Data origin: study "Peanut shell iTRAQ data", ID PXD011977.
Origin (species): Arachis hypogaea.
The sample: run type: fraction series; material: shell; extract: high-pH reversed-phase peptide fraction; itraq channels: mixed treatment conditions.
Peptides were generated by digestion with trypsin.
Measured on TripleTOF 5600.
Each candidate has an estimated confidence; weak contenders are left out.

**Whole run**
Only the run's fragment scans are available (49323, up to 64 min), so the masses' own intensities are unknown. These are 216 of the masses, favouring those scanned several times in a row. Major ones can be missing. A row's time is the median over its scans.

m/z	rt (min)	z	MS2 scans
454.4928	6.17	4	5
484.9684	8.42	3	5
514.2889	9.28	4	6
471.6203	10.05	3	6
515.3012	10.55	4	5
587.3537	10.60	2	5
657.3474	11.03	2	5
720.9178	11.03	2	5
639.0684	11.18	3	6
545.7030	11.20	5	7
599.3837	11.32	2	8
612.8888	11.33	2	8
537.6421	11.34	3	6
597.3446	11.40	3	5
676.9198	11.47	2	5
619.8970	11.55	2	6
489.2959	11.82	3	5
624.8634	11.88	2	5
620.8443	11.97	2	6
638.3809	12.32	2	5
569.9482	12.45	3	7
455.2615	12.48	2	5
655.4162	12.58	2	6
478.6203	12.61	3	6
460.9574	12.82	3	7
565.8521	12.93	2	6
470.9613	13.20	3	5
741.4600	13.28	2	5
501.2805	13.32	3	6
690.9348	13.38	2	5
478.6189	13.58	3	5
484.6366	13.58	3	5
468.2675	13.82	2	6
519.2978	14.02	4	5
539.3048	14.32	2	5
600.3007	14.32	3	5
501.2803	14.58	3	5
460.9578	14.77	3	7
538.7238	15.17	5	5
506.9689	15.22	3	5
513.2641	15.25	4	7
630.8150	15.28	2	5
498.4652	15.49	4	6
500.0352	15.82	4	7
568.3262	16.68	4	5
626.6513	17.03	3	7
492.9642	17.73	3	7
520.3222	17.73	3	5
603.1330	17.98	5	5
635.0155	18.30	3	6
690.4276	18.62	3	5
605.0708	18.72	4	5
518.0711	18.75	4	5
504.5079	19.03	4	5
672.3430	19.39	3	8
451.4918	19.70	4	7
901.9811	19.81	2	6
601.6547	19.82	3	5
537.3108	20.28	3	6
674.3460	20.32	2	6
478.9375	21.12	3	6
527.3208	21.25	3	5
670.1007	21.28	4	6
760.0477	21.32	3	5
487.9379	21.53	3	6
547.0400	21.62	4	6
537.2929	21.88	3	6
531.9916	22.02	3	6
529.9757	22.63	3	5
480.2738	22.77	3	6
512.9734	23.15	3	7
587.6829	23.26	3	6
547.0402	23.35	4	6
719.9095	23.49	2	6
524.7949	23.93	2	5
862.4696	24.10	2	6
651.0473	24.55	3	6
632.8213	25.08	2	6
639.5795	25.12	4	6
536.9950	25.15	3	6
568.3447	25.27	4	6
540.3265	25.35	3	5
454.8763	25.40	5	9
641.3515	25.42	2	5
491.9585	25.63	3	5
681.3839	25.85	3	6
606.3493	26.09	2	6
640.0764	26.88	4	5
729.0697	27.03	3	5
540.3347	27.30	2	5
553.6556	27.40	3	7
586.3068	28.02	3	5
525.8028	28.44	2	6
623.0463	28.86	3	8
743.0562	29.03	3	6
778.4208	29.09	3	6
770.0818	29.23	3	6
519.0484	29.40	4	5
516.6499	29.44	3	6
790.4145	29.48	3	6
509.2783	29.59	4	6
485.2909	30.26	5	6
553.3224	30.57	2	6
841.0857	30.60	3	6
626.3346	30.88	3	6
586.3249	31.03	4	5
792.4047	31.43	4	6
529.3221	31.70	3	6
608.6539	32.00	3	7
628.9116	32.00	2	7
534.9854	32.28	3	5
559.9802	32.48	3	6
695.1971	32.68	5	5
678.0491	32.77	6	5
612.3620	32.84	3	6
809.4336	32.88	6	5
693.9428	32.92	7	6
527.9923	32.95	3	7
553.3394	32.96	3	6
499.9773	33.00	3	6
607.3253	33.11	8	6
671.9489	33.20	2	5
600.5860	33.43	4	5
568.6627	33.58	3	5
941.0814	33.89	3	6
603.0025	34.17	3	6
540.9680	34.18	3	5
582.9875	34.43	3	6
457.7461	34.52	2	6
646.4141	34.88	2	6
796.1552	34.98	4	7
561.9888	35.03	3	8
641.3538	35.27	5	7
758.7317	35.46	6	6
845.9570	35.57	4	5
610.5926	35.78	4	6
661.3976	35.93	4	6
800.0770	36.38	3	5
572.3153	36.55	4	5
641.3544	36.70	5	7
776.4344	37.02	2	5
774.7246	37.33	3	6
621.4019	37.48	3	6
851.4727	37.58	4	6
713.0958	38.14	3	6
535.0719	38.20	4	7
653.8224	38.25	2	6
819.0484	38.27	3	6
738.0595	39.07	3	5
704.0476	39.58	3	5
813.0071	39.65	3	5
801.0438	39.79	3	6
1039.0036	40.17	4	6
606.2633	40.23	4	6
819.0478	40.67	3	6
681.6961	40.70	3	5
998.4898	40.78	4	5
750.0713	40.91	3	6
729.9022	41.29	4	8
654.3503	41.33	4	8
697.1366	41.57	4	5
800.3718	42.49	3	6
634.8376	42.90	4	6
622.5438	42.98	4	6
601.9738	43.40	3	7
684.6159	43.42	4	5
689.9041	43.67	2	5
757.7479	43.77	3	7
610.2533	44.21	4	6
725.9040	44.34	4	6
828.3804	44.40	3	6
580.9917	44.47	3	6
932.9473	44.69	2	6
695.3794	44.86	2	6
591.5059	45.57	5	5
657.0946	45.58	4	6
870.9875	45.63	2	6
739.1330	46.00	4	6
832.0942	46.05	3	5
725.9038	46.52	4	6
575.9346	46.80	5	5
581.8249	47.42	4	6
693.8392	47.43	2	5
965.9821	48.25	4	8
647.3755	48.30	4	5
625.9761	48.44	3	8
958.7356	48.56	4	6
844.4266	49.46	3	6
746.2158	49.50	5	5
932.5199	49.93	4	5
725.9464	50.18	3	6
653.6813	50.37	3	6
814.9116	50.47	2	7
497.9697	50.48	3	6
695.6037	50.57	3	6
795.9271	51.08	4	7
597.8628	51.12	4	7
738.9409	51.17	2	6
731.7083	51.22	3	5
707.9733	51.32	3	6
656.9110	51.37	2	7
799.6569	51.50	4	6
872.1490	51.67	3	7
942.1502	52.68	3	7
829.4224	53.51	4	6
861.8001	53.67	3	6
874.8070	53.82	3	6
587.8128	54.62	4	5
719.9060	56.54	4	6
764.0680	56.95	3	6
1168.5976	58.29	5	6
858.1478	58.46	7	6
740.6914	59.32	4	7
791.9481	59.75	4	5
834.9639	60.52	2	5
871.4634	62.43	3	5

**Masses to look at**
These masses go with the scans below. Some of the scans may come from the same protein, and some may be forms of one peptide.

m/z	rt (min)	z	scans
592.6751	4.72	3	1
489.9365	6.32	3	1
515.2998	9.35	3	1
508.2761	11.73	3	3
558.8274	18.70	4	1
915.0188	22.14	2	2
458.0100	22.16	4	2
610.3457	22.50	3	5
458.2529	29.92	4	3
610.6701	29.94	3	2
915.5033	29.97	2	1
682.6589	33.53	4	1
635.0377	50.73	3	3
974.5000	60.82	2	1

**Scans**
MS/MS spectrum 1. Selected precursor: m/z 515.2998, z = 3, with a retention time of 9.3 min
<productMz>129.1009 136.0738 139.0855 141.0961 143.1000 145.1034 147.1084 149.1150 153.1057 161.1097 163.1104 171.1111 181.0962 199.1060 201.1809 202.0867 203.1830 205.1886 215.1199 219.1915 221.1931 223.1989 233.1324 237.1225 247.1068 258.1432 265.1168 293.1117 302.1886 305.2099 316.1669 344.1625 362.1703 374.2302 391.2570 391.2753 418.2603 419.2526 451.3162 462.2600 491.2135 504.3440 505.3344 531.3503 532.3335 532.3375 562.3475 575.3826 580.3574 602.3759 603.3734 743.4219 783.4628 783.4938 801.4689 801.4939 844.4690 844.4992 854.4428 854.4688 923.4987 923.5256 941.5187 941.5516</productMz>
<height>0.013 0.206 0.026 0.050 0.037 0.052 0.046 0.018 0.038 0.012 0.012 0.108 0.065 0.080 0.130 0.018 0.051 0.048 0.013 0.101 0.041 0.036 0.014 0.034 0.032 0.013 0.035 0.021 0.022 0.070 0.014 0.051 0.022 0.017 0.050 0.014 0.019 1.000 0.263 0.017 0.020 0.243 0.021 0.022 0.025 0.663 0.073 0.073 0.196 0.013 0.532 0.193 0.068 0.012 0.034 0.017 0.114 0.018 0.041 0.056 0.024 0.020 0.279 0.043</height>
Assigned peaks: no assignments
Putative IDs: no peptide assigned

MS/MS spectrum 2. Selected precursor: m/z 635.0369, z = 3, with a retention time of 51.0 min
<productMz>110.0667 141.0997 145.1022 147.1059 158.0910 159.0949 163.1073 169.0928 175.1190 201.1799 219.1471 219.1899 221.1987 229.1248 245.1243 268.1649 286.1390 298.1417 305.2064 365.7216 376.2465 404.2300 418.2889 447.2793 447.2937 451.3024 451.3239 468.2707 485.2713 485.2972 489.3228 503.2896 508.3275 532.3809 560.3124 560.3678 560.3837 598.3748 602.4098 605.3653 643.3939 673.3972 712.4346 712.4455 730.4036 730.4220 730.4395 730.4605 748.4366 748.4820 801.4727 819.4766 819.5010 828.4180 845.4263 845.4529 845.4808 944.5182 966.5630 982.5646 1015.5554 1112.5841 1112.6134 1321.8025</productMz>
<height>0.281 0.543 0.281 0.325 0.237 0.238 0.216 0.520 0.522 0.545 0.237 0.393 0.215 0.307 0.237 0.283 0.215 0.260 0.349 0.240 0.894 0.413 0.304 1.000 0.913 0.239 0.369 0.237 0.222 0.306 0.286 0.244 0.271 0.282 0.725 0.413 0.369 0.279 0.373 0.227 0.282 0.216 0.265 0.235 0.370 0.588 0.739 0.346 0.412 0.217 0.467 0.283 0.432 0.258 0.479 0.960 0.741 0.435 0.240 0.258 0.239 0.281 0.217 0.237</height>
Assigned peaks: no assignments
Putative IDs: unknown

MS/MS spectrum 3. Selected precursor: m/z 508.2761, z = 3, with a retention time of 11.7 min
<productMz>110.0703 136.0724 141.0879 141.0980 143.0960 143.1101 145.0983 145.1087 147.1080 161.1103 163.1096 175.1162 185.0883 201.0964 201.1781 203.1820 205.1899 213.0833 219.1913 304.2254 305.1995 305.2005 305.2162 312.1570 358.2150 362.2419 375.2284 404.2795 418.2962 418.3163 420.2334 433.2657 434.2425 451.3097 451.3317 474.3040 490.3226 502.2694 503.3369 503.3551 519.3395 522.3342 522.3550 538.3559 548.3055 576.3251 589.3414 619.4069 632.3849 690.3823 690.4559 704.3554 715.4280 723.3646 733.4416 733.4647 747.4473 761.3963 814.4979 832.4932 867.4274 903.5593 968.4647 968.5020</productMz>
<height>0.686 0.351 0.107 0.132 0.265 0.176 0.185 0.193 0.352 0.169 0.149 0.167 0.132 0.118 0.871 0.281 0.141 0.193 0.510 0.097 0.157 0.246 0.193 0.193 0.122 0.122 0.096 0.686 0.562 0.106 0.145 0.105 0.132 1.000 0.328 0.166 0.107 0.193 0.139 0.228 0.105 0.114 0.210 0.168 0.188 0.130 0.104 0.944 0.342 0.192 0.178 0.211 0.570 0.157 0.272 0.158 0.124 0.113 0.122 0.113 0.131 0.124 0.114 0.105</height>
Assigned peaks: y1 +R at 175.12, y3 +VT at 375.23, y4 +V at 474.30, y5 +D at 589.34, y6 +D at 704.36, y7 +Y at 867.43, y8 +T at 968.46, b1 +[iTRAQ8plex]-L at 418.30, y3-NH3 at 358.22, p-H2O+++ at 502.27, imm H at 110.07
Putative IDs: {"[iTRAQ8plex]-LHTYDDVVTR": "99%"}

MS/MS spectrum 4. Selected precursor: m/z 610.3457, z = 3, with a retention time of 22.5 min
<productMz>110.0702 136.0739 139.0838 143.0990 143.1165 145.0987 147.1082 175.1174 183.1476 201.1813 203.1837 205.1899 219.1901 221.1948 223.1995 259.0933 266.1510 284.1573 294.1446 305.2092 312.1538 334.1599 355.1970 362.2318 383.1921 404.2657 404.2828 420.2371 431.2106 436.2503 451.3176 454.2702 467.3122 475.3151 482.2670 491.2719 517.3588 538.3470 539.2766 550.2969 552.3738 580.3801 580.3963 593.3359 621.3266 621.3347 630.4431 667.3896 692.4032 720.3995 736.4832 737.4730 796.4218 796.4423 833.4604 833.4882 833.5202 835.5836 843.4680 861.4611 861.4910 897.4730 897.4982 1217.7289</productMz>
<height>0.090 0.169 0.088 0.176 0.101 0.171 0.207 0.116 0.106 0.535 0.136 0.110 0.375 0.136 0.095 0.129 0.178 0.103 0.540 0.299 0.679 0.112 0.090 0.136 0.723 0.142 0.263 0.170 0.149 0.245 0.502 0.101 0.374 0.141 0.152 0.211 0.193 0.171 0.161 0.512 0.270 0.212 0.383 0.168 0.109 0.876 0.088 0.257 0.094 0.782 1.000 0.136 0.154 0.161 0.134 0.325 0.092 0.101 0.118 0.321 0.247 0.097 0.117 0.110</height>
Assigned peaks: y1 +K[iTRAQ8plex] at 451.32, y2 +T at 552.37, y3 +D at 667.39, y4 +E at 796.44, y5 +T at 897.47, b1 +[iTRAQ8plex]-M at 436.25, b2 +N at 550.30, b3 +A at 621.33, b4 +V at 720.40, b5 +L at 833.49, a3 at 593.34, a4 at 692.40
Putative IDs: {"[iTRAQ8plex]-MNAVLVTEDTK[iTRAQ8plex]": "99%"}

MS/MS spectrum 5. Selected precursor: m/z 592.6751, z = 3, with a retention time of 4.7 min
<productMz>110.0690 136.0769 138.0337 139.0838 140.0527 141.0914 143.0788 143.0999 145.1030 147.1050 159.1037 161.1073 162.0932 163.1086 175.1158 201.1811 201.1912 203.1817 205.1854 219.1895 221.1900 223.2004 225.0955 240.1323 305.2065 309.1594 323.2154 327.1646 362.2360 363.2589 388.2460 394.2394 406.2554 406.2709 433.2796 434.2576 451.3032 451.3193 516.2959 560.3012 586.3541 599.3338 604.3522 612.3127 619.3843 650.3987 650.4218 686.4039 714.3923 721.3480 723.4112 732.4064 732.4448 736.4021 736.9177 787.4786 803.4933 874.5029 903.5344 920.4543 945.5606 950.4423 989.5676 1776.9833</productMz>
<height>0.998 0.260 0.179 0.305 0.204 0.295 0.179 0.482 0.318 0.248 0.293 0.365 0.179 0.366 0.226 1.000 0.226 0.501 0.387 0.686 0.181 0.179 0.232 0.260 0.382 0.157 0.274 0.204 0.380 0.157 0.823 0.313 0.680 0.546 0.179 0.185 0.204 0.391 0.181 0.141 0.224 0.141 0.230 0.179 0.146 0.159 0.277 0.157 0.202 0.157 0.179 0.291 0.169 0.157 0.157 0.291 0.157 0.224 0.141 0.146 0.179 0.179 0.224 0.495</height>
Assigned peaks: y1 +K[iTRAQ8plex] at 451.32, y3 +AQ at 650.42, y4 +H at 787.48, y4++ at 394.24, y5 +S at 874.50, y6 +A at 945.56, b1 +[iTRAQ8plex]-T at 406.26, b3 +PT at 604.35, b4 +Q at 732.41, b7 +VAS at 989.57, b9++ +HA at 599.33, b3-H2O at 586.35, int. PTQ at 327.16, imm H at 110.07
Putative IDs: {"[iTRAQ8plex]-TPTQVASHAQK[iTRAQ8plex]": "99%"}

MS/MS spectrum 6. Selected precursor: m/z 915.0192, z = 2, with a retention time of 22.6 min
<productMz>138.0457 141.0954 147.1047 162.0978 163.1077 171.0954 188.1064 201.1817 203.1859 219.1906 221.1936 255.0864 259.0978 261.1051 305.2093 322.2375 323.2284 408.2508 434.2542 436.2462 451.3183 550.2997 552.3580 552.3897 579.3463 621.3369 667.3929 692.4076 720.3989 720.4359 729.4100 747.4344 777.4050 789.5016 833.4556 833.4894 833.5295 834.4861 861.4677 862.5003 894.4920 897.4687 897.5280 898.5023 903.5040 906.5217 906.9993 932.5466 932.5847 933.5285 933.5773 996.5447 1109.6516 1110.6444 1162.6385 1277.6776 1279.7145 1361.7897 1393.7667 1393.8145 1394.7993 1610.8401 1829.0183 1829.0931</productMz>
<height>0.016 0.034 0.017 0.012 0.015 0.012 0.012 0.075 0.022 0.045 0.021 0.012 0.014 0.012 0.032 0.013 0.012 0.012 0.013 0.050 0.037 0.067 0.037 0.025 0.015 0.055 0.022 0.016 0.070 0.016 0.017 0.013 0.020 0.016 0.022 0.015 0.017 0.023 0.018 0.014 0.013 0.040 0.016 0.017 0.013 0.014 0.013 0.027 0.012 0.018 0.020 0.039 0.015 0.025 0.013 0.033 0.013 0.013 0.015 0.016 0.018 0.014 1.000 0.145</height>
The same neutral mass as scan 4, at another charge and at about the same time. The peaks in common include scan 4's b1, b2, b3, b4, b5, y1, y3 and y5.
Assigned peaks: y1 +K[iTRAQ8plex] at 451.32, y2 +T at 552.36, y3 +D at 667.39, y5 +TE at 897.47, y6 +V at 996.54, y7 +L at 1109.65, y10 +NAV at 1393.77, b1 +[iTRAQ8plex]-M at 436.25, b2 +N at 550.30, b3 +A at 621.34, b4 +V at 720.40, b5 +L at 833.49, b6 +V at 932.55, b8 +TE at 1162.64, b9 +D at 1277.68, a1 at 408.25, a4 at 692.41, p-NH3++ at 906.52, p at 1829.02, cleaved tag at 305.21
Putative IDs: {"[iTRAQ8plex]-MNAVLVTEDTK[iTRAQ8plex]": "99%"}

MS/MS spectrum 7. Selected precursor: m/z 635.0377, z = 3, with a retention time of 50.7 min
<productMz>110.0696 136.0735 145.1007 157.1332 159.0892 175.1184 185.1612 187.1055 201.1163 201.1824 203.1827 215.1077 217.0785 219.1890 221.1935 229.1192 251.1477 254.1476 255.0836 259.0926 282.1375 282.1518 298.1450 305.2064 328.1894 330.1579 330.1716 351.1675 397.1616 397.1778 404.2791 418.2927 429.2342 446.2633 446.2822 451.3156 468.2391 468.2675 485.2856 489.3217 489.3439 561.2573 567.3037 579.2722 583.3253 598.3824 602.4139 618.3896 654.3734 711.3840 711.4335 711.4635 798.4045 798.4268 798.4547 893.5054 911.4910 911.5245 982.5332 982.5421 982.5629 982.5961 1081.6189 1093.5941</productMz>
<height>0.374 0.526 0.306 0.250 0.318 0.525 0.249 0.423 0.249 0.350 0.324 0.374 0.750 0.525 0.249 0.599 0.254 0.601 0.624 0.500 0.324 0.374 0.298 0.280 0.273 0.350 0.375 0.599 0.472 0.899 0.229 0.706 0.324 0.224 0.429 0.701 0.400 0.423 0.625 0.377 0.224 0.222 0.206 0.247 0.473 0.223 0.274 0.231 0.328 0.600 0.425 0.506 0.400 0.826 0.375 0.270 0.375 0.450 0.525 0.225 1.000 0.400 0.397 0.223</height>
Assigned peaks: y1 +R at 175.12, y5 at 485.29, y7 +II at 711.46, y10 +N[Deamidated]GV at 982.56, b1 +[iTRAQ8plex]-I at 418.29, b3 +AI at 602.41, b8 at 1093.59
Putative IDs: {"[iTRAQ8plex]-IAIFGDN[Deamidated]GVIIPGGVR": "45%"}

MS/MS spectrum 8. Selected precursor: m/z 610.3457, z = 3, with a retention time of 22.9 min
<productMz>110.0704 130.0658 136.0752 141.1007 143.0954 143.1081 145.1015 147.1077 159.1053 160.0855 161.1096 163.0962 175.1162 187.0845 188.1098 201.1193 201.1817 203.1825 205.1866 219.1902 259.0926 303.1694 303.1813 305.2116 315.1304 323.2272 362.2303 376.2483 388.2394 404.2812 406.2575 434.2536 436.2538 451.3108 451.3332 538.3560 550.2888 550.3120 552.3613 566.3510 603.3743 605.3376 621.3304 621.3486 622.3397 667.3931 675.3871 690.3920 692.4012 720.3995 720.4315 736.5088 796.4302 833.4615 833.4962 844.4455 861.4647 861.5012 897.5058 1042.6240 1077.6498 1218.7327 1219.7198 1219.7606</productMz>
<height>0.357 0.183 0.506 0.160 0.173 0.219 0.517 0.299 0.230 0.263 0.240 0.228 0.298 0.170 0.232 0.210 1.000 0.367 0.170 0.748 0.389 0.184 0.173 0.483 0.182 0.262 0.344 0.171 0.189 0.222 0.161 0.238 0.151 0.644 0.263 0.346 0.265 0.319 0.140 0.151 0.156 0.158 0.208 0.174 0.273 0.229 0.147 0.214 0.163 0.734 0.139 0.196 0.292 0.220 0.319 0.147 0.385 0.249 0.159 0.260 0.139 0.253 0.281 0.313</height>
Same precursor as scan 4 and at about the same time. Recurring here: scan 4's b2, b3, b4, b5, y1, y2, y3 and y4.
Assigned peaks: y1 +K[iTRAQ8plex] at 451.31, y2 +T at 552.36, y3 +D at 667.39, y4 +E at 796.43, b1 +[iTRAQ8plex]-M at 436.25, b2 +N at 550.29, b3 +A at 621.33, b4 +V at 720.40, b5 +L at 833.50, a4 at 692.40, cleaved tag at 305.21
Putative IDs: {"[iTRAQ8plex]-MNAVLVTEDTK[iTRAQ8plex]": "99%"}

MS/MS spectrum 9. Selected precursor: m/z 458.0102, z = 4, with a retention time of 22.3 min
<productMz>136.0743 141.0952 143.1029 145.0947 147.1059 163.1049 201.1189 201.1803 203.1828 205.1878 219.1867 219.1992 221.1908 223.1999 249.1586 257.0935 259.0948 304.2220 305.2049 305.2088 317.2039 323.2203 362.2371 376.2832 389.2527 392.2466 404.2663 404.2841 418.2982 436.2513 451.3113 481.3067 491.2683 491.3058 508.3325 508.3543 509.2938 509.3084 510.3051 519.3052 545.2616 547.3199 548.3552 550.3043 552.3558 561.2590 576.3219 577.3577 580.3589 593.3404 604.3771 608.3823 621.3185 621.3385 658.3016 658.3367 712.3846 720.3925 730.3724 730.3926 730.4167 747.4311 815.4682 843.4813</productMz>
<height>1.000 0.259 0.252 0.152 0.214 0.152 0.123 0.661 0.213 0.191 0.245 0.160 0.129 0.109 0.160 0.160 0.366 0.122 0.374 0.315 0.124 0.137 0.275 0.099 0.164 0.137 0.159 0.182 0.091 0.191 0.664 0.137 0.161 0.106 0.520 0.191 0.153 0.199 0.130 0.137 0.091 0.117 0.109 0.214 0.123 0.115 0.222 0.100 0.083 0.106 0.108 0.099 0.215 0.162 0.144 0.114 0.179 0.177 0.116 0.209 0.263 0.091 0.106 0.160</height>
The same neutral mass as scan 4, at another charge and at about the same time. Shared peaks include scan 4's b1, b2, b3, b4 and y1.
Assigned peaks: y1 +K[iTRAQ8plex] at 451.31, y2 +T at 552.36, b1 +[iTRAQ8plex]-M at 436.25, b2 +N at 550.30, b3 +A at 621.34, b4 +V at 720.39, b5-H2O at 815.47, a3 at 593.34, cleaved tag at 305.21
Putative IDs: {"[iTRAQ8plex]-MNAVLVTEDTK[iTRAQ8plex]": "90%"}

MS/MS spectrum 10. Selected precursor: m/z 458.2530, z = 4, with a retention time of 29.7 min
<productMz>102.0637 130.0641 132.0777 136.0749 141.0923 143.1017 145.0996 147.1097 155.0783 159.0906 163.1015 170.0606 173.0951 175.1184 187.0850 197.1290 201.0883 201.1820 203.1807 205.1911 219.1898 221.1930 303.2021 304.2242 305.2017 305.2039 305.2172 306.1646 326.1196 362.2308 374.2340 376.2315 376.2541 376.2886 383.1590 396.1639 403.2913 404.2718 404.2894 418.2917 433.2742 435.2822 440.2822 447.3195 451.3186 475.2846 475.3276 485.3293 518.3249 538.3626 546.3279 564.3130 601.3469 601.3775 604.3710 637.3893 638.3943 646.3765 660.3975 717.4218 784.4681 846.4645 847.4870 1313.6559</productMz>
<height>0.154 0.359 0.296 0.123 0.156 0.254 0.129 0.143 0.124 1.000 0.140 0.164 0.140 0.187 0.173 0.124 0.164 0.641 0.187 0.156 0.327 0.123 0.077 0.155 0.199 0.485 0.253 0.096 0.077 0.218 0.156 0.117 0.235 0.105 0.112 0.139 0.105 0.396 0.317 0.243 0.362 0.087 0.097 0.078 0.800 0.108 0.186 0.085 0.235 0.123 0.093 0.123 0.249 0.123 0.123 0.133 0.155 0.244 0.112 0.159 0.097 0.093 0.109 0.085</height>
Assigned peaks: y1 +K[iTRAQ8plex] at 451.32, y3 +FW at 784.47, b2 +[iTRAQ8plex]-VN at 518.32, b4 +QA at 717.42, b5 +E at 846.46, a1 at 376.29, imm W at 159.09
Putative IDs: {"[iTRAQ8plex]-VNQAEAEFWK[iTRAQ8plex]": "99%"}

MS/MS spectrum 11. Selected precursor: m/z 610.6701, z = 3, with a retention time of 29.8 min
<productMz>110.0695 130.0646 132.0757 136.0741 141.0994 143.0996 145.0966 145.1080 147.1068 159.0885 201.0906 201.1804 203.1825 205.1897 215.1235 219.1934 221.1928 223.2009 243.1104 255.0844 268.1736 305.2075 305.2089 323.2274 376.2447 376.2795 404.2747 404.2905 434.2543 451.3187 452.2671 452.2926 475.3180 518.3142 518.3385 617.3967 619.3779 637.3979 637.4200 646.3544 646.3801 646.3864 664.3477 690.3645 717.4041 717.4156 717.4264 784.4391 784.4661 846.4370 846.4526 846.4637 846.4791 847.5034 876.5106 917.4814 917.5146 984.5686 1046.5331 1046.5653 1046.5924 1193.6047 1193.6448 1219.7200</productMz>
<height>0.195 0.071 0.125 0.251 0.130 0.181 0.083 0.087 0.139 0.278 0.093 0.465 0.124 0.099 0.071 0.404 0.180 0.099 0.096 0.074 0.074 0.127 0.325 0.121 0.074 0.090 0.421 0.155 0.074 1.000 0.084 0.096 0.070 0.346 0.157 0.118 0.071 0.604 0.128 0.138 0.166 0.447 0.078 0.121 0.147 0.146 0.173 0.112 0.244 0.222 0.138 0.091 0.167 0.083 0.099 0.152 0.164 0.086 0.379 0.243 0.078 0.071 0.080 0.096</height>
The same neutral mass as scan 10, in a different charge state and at about the same time. Shared peaks include that scan's b2, b4, b5, y1 and y3.
Assigned peaks: y1 +K[iTRAQ8plex] at 451.32, y2 +W at 637.40, y3 +F at 784.47, b1 +[iTRAQ8plex]-V at 404.27, b2 +N at 518.31, b3 +Q at 646.38, b4 +A at 717.42, b5 +E at 846.46, b6 +A at 917.51, b7 +E at 1046.53, b8 +F at 1193.60, a1 at 376.28, cleaved tag at 305.21
Putative IDs: {"[iTRAQ8plex]-VNQAEAEFWK[iTRAQ8plex]": "99%"}

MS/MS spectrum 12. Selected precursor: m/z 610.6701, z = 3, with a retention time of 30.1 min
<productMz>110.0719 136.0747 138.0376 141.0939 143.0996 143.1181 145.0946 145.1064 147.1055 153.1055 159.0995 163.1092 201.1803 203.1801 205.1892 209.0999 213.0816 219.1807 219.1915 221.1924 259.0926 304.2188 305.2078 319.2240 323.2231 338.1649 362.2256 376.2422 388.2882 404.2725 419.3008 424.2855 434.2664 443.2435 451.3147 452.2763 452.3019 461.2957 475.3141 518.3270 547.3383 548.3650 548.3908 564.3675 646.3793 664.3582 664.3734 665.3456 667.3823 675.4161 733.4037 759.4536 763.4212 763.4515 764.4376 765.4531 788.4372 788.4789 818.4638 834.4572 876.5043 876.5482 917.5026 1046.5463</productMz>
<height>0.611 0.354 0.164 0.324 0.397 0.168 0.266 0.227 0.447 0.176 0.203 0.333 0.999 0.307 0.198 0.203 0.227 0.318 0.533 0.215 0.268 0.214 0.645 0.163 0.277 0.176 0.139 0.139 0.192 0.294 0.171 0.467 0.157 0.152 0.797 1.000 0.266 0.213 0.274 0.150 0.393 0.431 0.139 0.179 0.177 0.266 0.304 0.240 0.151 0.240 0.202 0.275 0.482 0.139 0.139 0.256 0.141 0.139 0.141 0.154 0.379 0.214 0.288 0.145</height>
Same precursor as scan 11 and at about the same time. The peaks in common include that scan's b2, b3, b6, b7 and y1.
Assigned peaks: y1 +K[iTRAQ8plex] at 451.31, b2 +[iTRAQ8plex]-VN at 518.33, b3 +Q at 646.38, b6 +AEA at 917.50, b7 +E at 1046.55
Putative IDs: {"[iTRAQ8plex]-VNQAEAEFWK[iTRAQ8plex]": "90%"}

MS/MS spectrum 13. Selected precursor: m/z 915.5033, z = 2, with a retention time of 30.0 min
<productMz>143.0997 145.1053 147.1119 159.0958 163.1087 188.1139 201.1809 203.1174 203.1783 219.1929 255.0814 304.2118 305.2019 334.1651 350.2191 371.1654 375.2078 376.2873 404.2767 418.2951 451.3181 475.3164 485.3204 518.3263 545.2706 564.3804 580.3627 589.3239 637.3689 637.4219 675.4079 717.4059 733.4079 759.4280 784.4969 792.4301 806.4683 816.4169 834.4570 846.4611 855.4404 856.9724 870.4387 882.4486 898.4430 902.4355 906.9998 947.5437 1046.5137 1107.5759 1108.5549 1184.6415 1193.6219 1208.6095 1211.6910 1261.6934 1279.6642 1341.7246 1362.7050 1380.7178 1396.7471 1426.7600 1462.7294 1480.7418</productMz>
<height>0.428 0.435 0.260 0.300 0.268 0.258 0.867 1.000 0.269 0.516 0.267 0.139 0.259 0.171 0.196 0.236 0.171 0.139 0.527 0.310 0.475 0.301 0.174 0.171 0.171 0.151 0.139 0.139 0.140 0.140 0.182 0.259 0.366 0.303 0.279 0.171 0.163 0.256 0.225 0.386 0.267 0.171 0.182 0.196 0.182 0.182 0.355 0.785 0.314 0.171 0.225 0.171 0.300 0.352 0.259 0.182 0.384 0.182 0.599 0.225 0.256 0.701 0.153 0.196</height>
The same neutral mass as scan 11, in a different charge state and at about the same time. Recurring here: scan 11's b1, b2, b4, b5, b8 and y1.
Assigned peaks: y1 +K[iTRAQ8plex] at 451.32, y7 at 1184.64, b1 +[iTRAQ8plex]-V at 404.28, b2 +N at 518.33, b4 +QA at 717.41, b5 +E at 846.46, b8 +AEF at 1193.62, a1 at 376.29, p-NH3++ at 907.00
Putative IDs: {"[iTRAQ8plex]-VNQAEAEFWK[iTRAQ8plex]": "90%"}

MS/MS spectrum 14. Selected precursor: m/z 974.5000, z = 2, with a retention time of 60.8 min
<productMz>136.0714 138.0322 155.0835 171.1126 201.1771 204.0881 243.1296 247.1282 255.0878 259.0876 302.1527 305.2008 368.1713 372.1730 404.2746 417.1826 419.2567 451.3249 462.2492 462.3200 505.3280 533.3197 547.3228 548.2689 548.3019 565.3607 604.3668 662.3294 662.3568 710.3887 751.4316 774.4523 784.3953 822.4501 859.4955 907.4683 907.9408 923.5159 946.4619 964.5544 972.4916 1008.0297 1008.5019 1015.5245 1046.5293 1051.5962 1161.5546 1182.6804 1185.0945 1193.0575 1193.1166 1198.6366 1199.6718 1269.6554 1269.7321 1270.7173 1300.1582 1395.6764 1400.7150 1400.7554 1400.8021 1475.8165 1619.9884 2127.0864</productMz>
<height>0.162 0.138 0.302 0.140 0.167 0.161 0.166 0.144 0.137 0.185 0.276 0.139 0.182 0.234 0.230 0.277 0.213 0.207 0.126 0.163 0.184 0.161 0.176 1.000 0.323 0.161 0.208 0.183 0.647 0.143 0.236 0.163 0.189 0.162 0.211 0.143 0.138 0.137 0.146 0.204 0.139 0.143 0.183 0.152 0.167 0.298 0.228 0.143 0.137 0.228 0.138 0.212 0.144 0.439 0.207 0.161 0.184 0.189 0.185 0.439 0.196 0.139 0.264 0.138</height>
Assigned peaks: y2 +DI at 247.13, y5 +PGF at 548.27, b1 +[iTRAQ8plex]-V at 404.27, b2 +E at 533.32, b3 +A at 604.37, b4 +F at 751.43, b5 +A at 822.45, b6 +T at 923.52, b8 +QF at 1198.64, b9 +A at 1269.66, b10 +M at 1400.72, a2 at 505.33
Putative IDs: {"[iTRAQ8plex]-VEAFATQFAMPGFDI": "99%"}

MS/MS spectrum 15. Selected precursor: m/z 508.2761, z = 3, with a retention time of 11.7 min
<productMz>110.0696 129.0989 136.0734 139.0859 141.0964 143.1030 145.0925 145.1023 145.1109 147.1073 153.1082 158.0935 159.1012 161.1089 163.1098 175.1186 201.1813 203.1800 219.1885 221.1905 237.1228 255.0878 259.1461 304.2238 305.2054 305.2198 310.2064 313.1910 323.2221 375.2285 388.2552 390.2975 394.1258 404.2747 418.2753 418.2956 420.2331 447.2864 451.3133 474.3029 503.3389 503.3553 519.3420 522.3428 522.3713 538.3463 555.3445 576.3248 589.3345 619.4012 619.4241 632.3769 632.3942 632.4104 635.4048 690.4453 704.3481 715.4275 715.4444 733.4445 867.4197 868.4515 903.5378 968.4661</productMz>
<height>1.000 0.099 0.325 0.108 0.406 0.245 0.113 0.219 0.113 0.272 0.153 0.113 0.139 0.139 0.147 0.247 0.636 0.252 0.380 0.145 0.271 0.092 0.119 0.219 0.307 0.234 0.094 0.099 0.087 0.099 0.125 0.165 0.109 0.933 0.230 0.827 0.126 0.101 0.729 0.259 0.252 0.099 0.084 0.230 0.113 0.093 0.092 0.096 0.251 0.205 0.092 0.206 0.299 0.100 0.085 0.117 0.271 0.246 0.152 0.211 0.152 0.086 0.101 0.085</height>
The same precursor as scan 3 and at about the same time. Shared peaks include that scan's b1, y1, y4, y5, y7 and y8.
Assigned peaks: y1 +R at 175.12, y4 +VVT at 474.30, y5 +D at 589.33, y7 +YD at 867.42, y8 +T at 968.47, b1 +[iTRAQ8plex]-L at 418.30, y1-NH3 at 158.09, a1 at 390.30, int. YDD at 394.13, imm H at 110.07, imm Y at 136.07
Putative IDs: {"[iTRAQ8plex]-LHTYDDVVTR": "99%"}

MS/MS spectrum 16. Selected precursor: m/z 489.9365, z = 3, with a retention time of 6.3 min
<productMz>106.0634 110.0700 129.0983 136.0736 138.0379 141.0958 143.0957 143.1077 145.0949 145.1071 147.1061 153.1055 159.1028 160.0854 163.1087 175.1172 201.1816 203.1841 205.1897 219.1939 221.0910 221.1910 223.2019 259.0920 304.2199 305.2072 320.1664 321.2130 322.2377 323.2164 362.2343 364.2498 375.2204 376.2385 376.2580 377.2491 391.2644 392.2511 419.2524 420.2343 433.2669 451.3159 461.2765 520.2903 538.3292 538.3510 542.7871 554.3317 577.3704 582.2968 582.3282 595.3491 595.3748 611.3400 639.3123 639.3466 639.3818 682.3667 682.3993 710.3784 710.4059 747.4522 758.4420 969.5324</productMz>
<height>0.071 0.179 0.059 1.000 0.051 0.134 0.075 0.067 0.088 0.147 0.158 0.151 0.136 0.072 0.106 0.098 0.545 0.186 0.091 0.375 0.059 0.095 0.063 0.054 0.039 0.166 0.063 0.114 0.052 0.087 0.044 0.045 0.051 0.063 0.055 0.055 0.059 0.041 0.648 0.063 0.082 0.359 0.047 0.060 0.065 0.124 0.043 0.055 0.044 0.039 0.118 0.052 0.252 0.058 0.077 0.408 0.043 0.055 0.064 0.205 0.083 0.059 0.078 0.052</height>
Assigned peaks: y1 +K[iTRAQ8plex] at 451.32, y2 +S at 538.35, y3 +G at 595.37, y4 +Y at 758.44, b1 +[iTRAQ8plex]-N at 419.25, b2 +Y at 582.33, b3 +G at 639.35, b4 +A at 710.38, y3-H2O at 577.37, a1 at 391.26, a2 at 554.33, a3 at 611.34, int. YG at 221.09, imm Y at 136.07
Putative IDs: {"[iTRAQ8plex]-NYGAYGSK[iTRAQ8plex]": "99%"}

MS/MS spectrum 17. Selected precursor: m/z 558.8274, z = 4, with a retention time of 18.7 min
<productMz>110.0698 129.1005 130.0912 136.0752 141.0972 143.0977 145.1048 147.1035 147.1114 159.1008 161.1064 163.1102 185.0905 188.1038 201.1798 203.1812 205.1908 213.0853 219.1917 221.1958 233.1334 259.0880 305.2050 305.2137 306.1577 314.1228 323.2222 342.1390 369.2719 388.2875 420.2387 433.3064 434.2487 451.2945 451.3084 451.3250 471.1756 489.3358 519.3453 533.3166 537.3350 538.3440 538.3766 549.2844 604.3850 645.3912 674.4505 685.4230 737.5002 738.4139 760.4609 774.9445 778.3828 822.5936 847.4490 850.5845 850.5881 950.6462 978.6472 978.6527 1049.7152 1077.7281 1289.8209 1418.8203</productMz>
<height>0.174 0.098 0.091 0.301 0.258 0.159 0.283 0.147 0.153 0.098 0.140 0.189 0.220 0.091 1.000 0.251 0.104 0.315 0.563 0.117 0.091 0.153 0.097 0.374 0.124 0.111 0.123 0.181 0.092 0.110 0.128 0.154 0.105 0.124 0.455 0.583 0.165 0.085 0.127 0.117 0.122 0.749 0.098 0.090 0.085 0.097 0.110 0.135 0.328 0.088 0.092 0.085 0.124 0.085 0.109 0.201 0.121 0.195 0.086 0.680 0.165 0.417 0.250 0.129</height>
Assigned peaks: y1 +K[iTRAQ8plex] at 451.33, y2 +S at 538.34, y3 +F at 685.42, b1 +[iTRAQ8plex]-K[iTRAQ8plex] at 737.50, b2 +L at 850.59, b3 +Q at 978.65, b4 +V at 1077.73, b6 +PD at 1289.82, b7 +E at 1418.82, y1-H2O at 433.31, a2 at 822.59, a3 at 950.65, cleaved tag at 305.21
Putative IDs: {"[iTRAQ8plex]-K[iTRAQ8plex]LQVPDEEFSK[iTRAQ8plex]": "99%"}

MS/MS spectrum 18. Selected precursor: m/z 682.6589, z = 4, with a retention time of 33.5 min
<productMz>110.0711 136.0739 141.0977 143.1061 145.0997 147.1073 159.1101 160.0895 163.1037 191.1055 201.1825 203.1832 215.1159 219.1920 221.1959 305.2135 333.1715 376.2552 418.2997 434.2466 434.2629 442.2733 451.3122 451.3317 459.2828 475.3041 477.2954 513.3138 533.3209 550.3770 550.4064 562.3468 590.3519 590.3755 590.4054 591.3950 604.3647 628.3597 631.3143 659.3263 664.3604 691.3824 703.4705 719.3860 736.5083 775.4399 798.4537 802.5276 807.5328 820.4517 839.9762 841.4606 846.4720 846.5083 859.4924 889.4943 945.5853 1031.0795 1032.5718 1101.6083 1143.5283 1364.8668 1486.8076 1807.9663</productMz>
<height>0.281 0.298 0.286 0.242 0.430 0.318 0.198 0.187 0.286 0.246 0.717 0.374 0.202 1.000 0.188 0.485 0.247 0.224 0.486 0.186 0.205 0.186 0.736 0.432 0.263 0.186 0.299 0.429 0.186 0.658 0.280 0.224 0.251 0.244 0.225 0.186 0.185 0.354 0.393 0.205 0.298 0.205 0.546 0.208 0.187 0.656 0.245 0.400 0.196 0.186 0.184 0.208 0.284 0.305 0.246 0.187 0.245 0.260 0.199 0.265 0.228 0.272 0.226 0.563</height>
Assigned peaks: y1 +K[iTRAQ8plex] at 451.31, y2 +V at 550.38, y5 +ASV at 807.53, b1 +[iTRAQ8plex]-I at 418.30, b3 +GE at 604.36, b4 +N[Deamidated] at 719.39, b6 +GL at 889.49, b10++ at 839.98, b11 +E at 1807.97, b14-H2O++ at 1031.08, cleaved tag at 305.21
Putative IDs: {"[iTRAQ8plex]-IGEN[Deamidated]GLVEK[iTRAQ8plex]EEIASVVK[iTRAQ8plex]": "99%"}

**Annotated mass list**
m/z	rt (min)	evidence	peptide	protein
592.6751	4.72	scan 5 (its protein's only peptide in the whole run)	[iTRAQ8plex]-TPTQVASHAQK[iTRAQ8plex]	ABC transporter G family member (A0A444Y907) (rests on one peptide)
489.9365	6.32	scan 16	[iTRAQ8plex]-NYGAYGSK[iTRAQ8plex]	FAD-binding PCMH-type domain-containing protein (A0A445EDF0)
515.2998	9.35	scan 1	unknown	-
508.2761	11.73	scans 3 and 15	[iTRAQ8plex]-LHTYDDVVTR	Glycerol-3-phosphate acyltransferase RAM2 (A0A444XR76)
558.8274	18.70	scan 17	[iTRAQ8plex]-K[iTRAQ8plex]LQVPDEEFSK[iTRAQ8plex]	Glycerol-3-phosphate acyltransferase RAM2 (A0A444XR76)
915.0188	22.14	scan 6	[iTRAQ8plex]-MNAVLVTEDTK[iTRAQ8plex]	Glycosyltransferase (A0A445EHW0)
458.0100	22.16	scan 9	[iTRAQ8plex]-MNAVLVTEDTK[iTRAQ8plex]	Glycosyltransferase (A0A445EHW0)
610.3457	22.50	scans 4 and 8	[iTRAQ8plex]-MNAVLVTEDTK[iTRAQ8plex]	Glycosyltransferase (A0A445EHW0)
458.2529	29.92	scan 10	[iTRAQ8plex]-VNQAEAEFWK[iTRAQ8plex]	FAD-binding PCMH-type domain-containing protein (A0A445EDF0)
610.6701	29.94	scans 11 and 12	[iTRAQ8plex]-VNQAEAEFWK[iTRAQ8plex]	FAD-binding PCMH-type domain-containing protein (A0A445EDF0)
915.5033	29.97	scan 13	[iTRAQ8plex]-VNQAEAEFWK[iTRAQ8plex]	FAD-binding PCMH-type domain-containing protein (A0A445EDF0)
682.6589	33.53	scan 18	[iTRAQ8plex]-IGEN[Deamidated]GLVEK[iTRAQ8plex]EEIASVVK[iTRAQ8plex]	Glycosyltransferase (A0A445EHW0)
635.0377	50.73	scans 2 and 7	[iTRAQ8plex]-IAIFGDN[Deamidated]GVIIPGGVR (only a guess)	Serine hydroxymethyltransferase (A0A444WZH2), if the peptide is right
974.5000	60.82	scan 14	[iTRAQ8plex]-VEAFATQFAMPGFDI	Serine hydroxymethyltransferase (A0A444WZH2)

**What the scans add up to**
- Scans 3, 15 and 17: 2 peptides of Glycerol-3-phosphate acyltransferase RAM2 (Ahy_B09g098433, A0A444XR76). These scans cover residues 816-825 and 1031-1041 of its 1629 residues.
- Scans 4, 6, 8, 9 and 18: 2 peptides of Glycosyltransferase (Ahy_A02g009745, A0A445EHW0). These scans cover residues 398-408 and 415-431 of its 480 residues.
- Scans 10, 11, 12, 13 and 16: 2 peptides of FAD-binding PCMH-type domain-containing protein (Ahy_A02g007784, A0A445EDF0). These scans cover residues 360-367 and 404-413 of its 862 residues.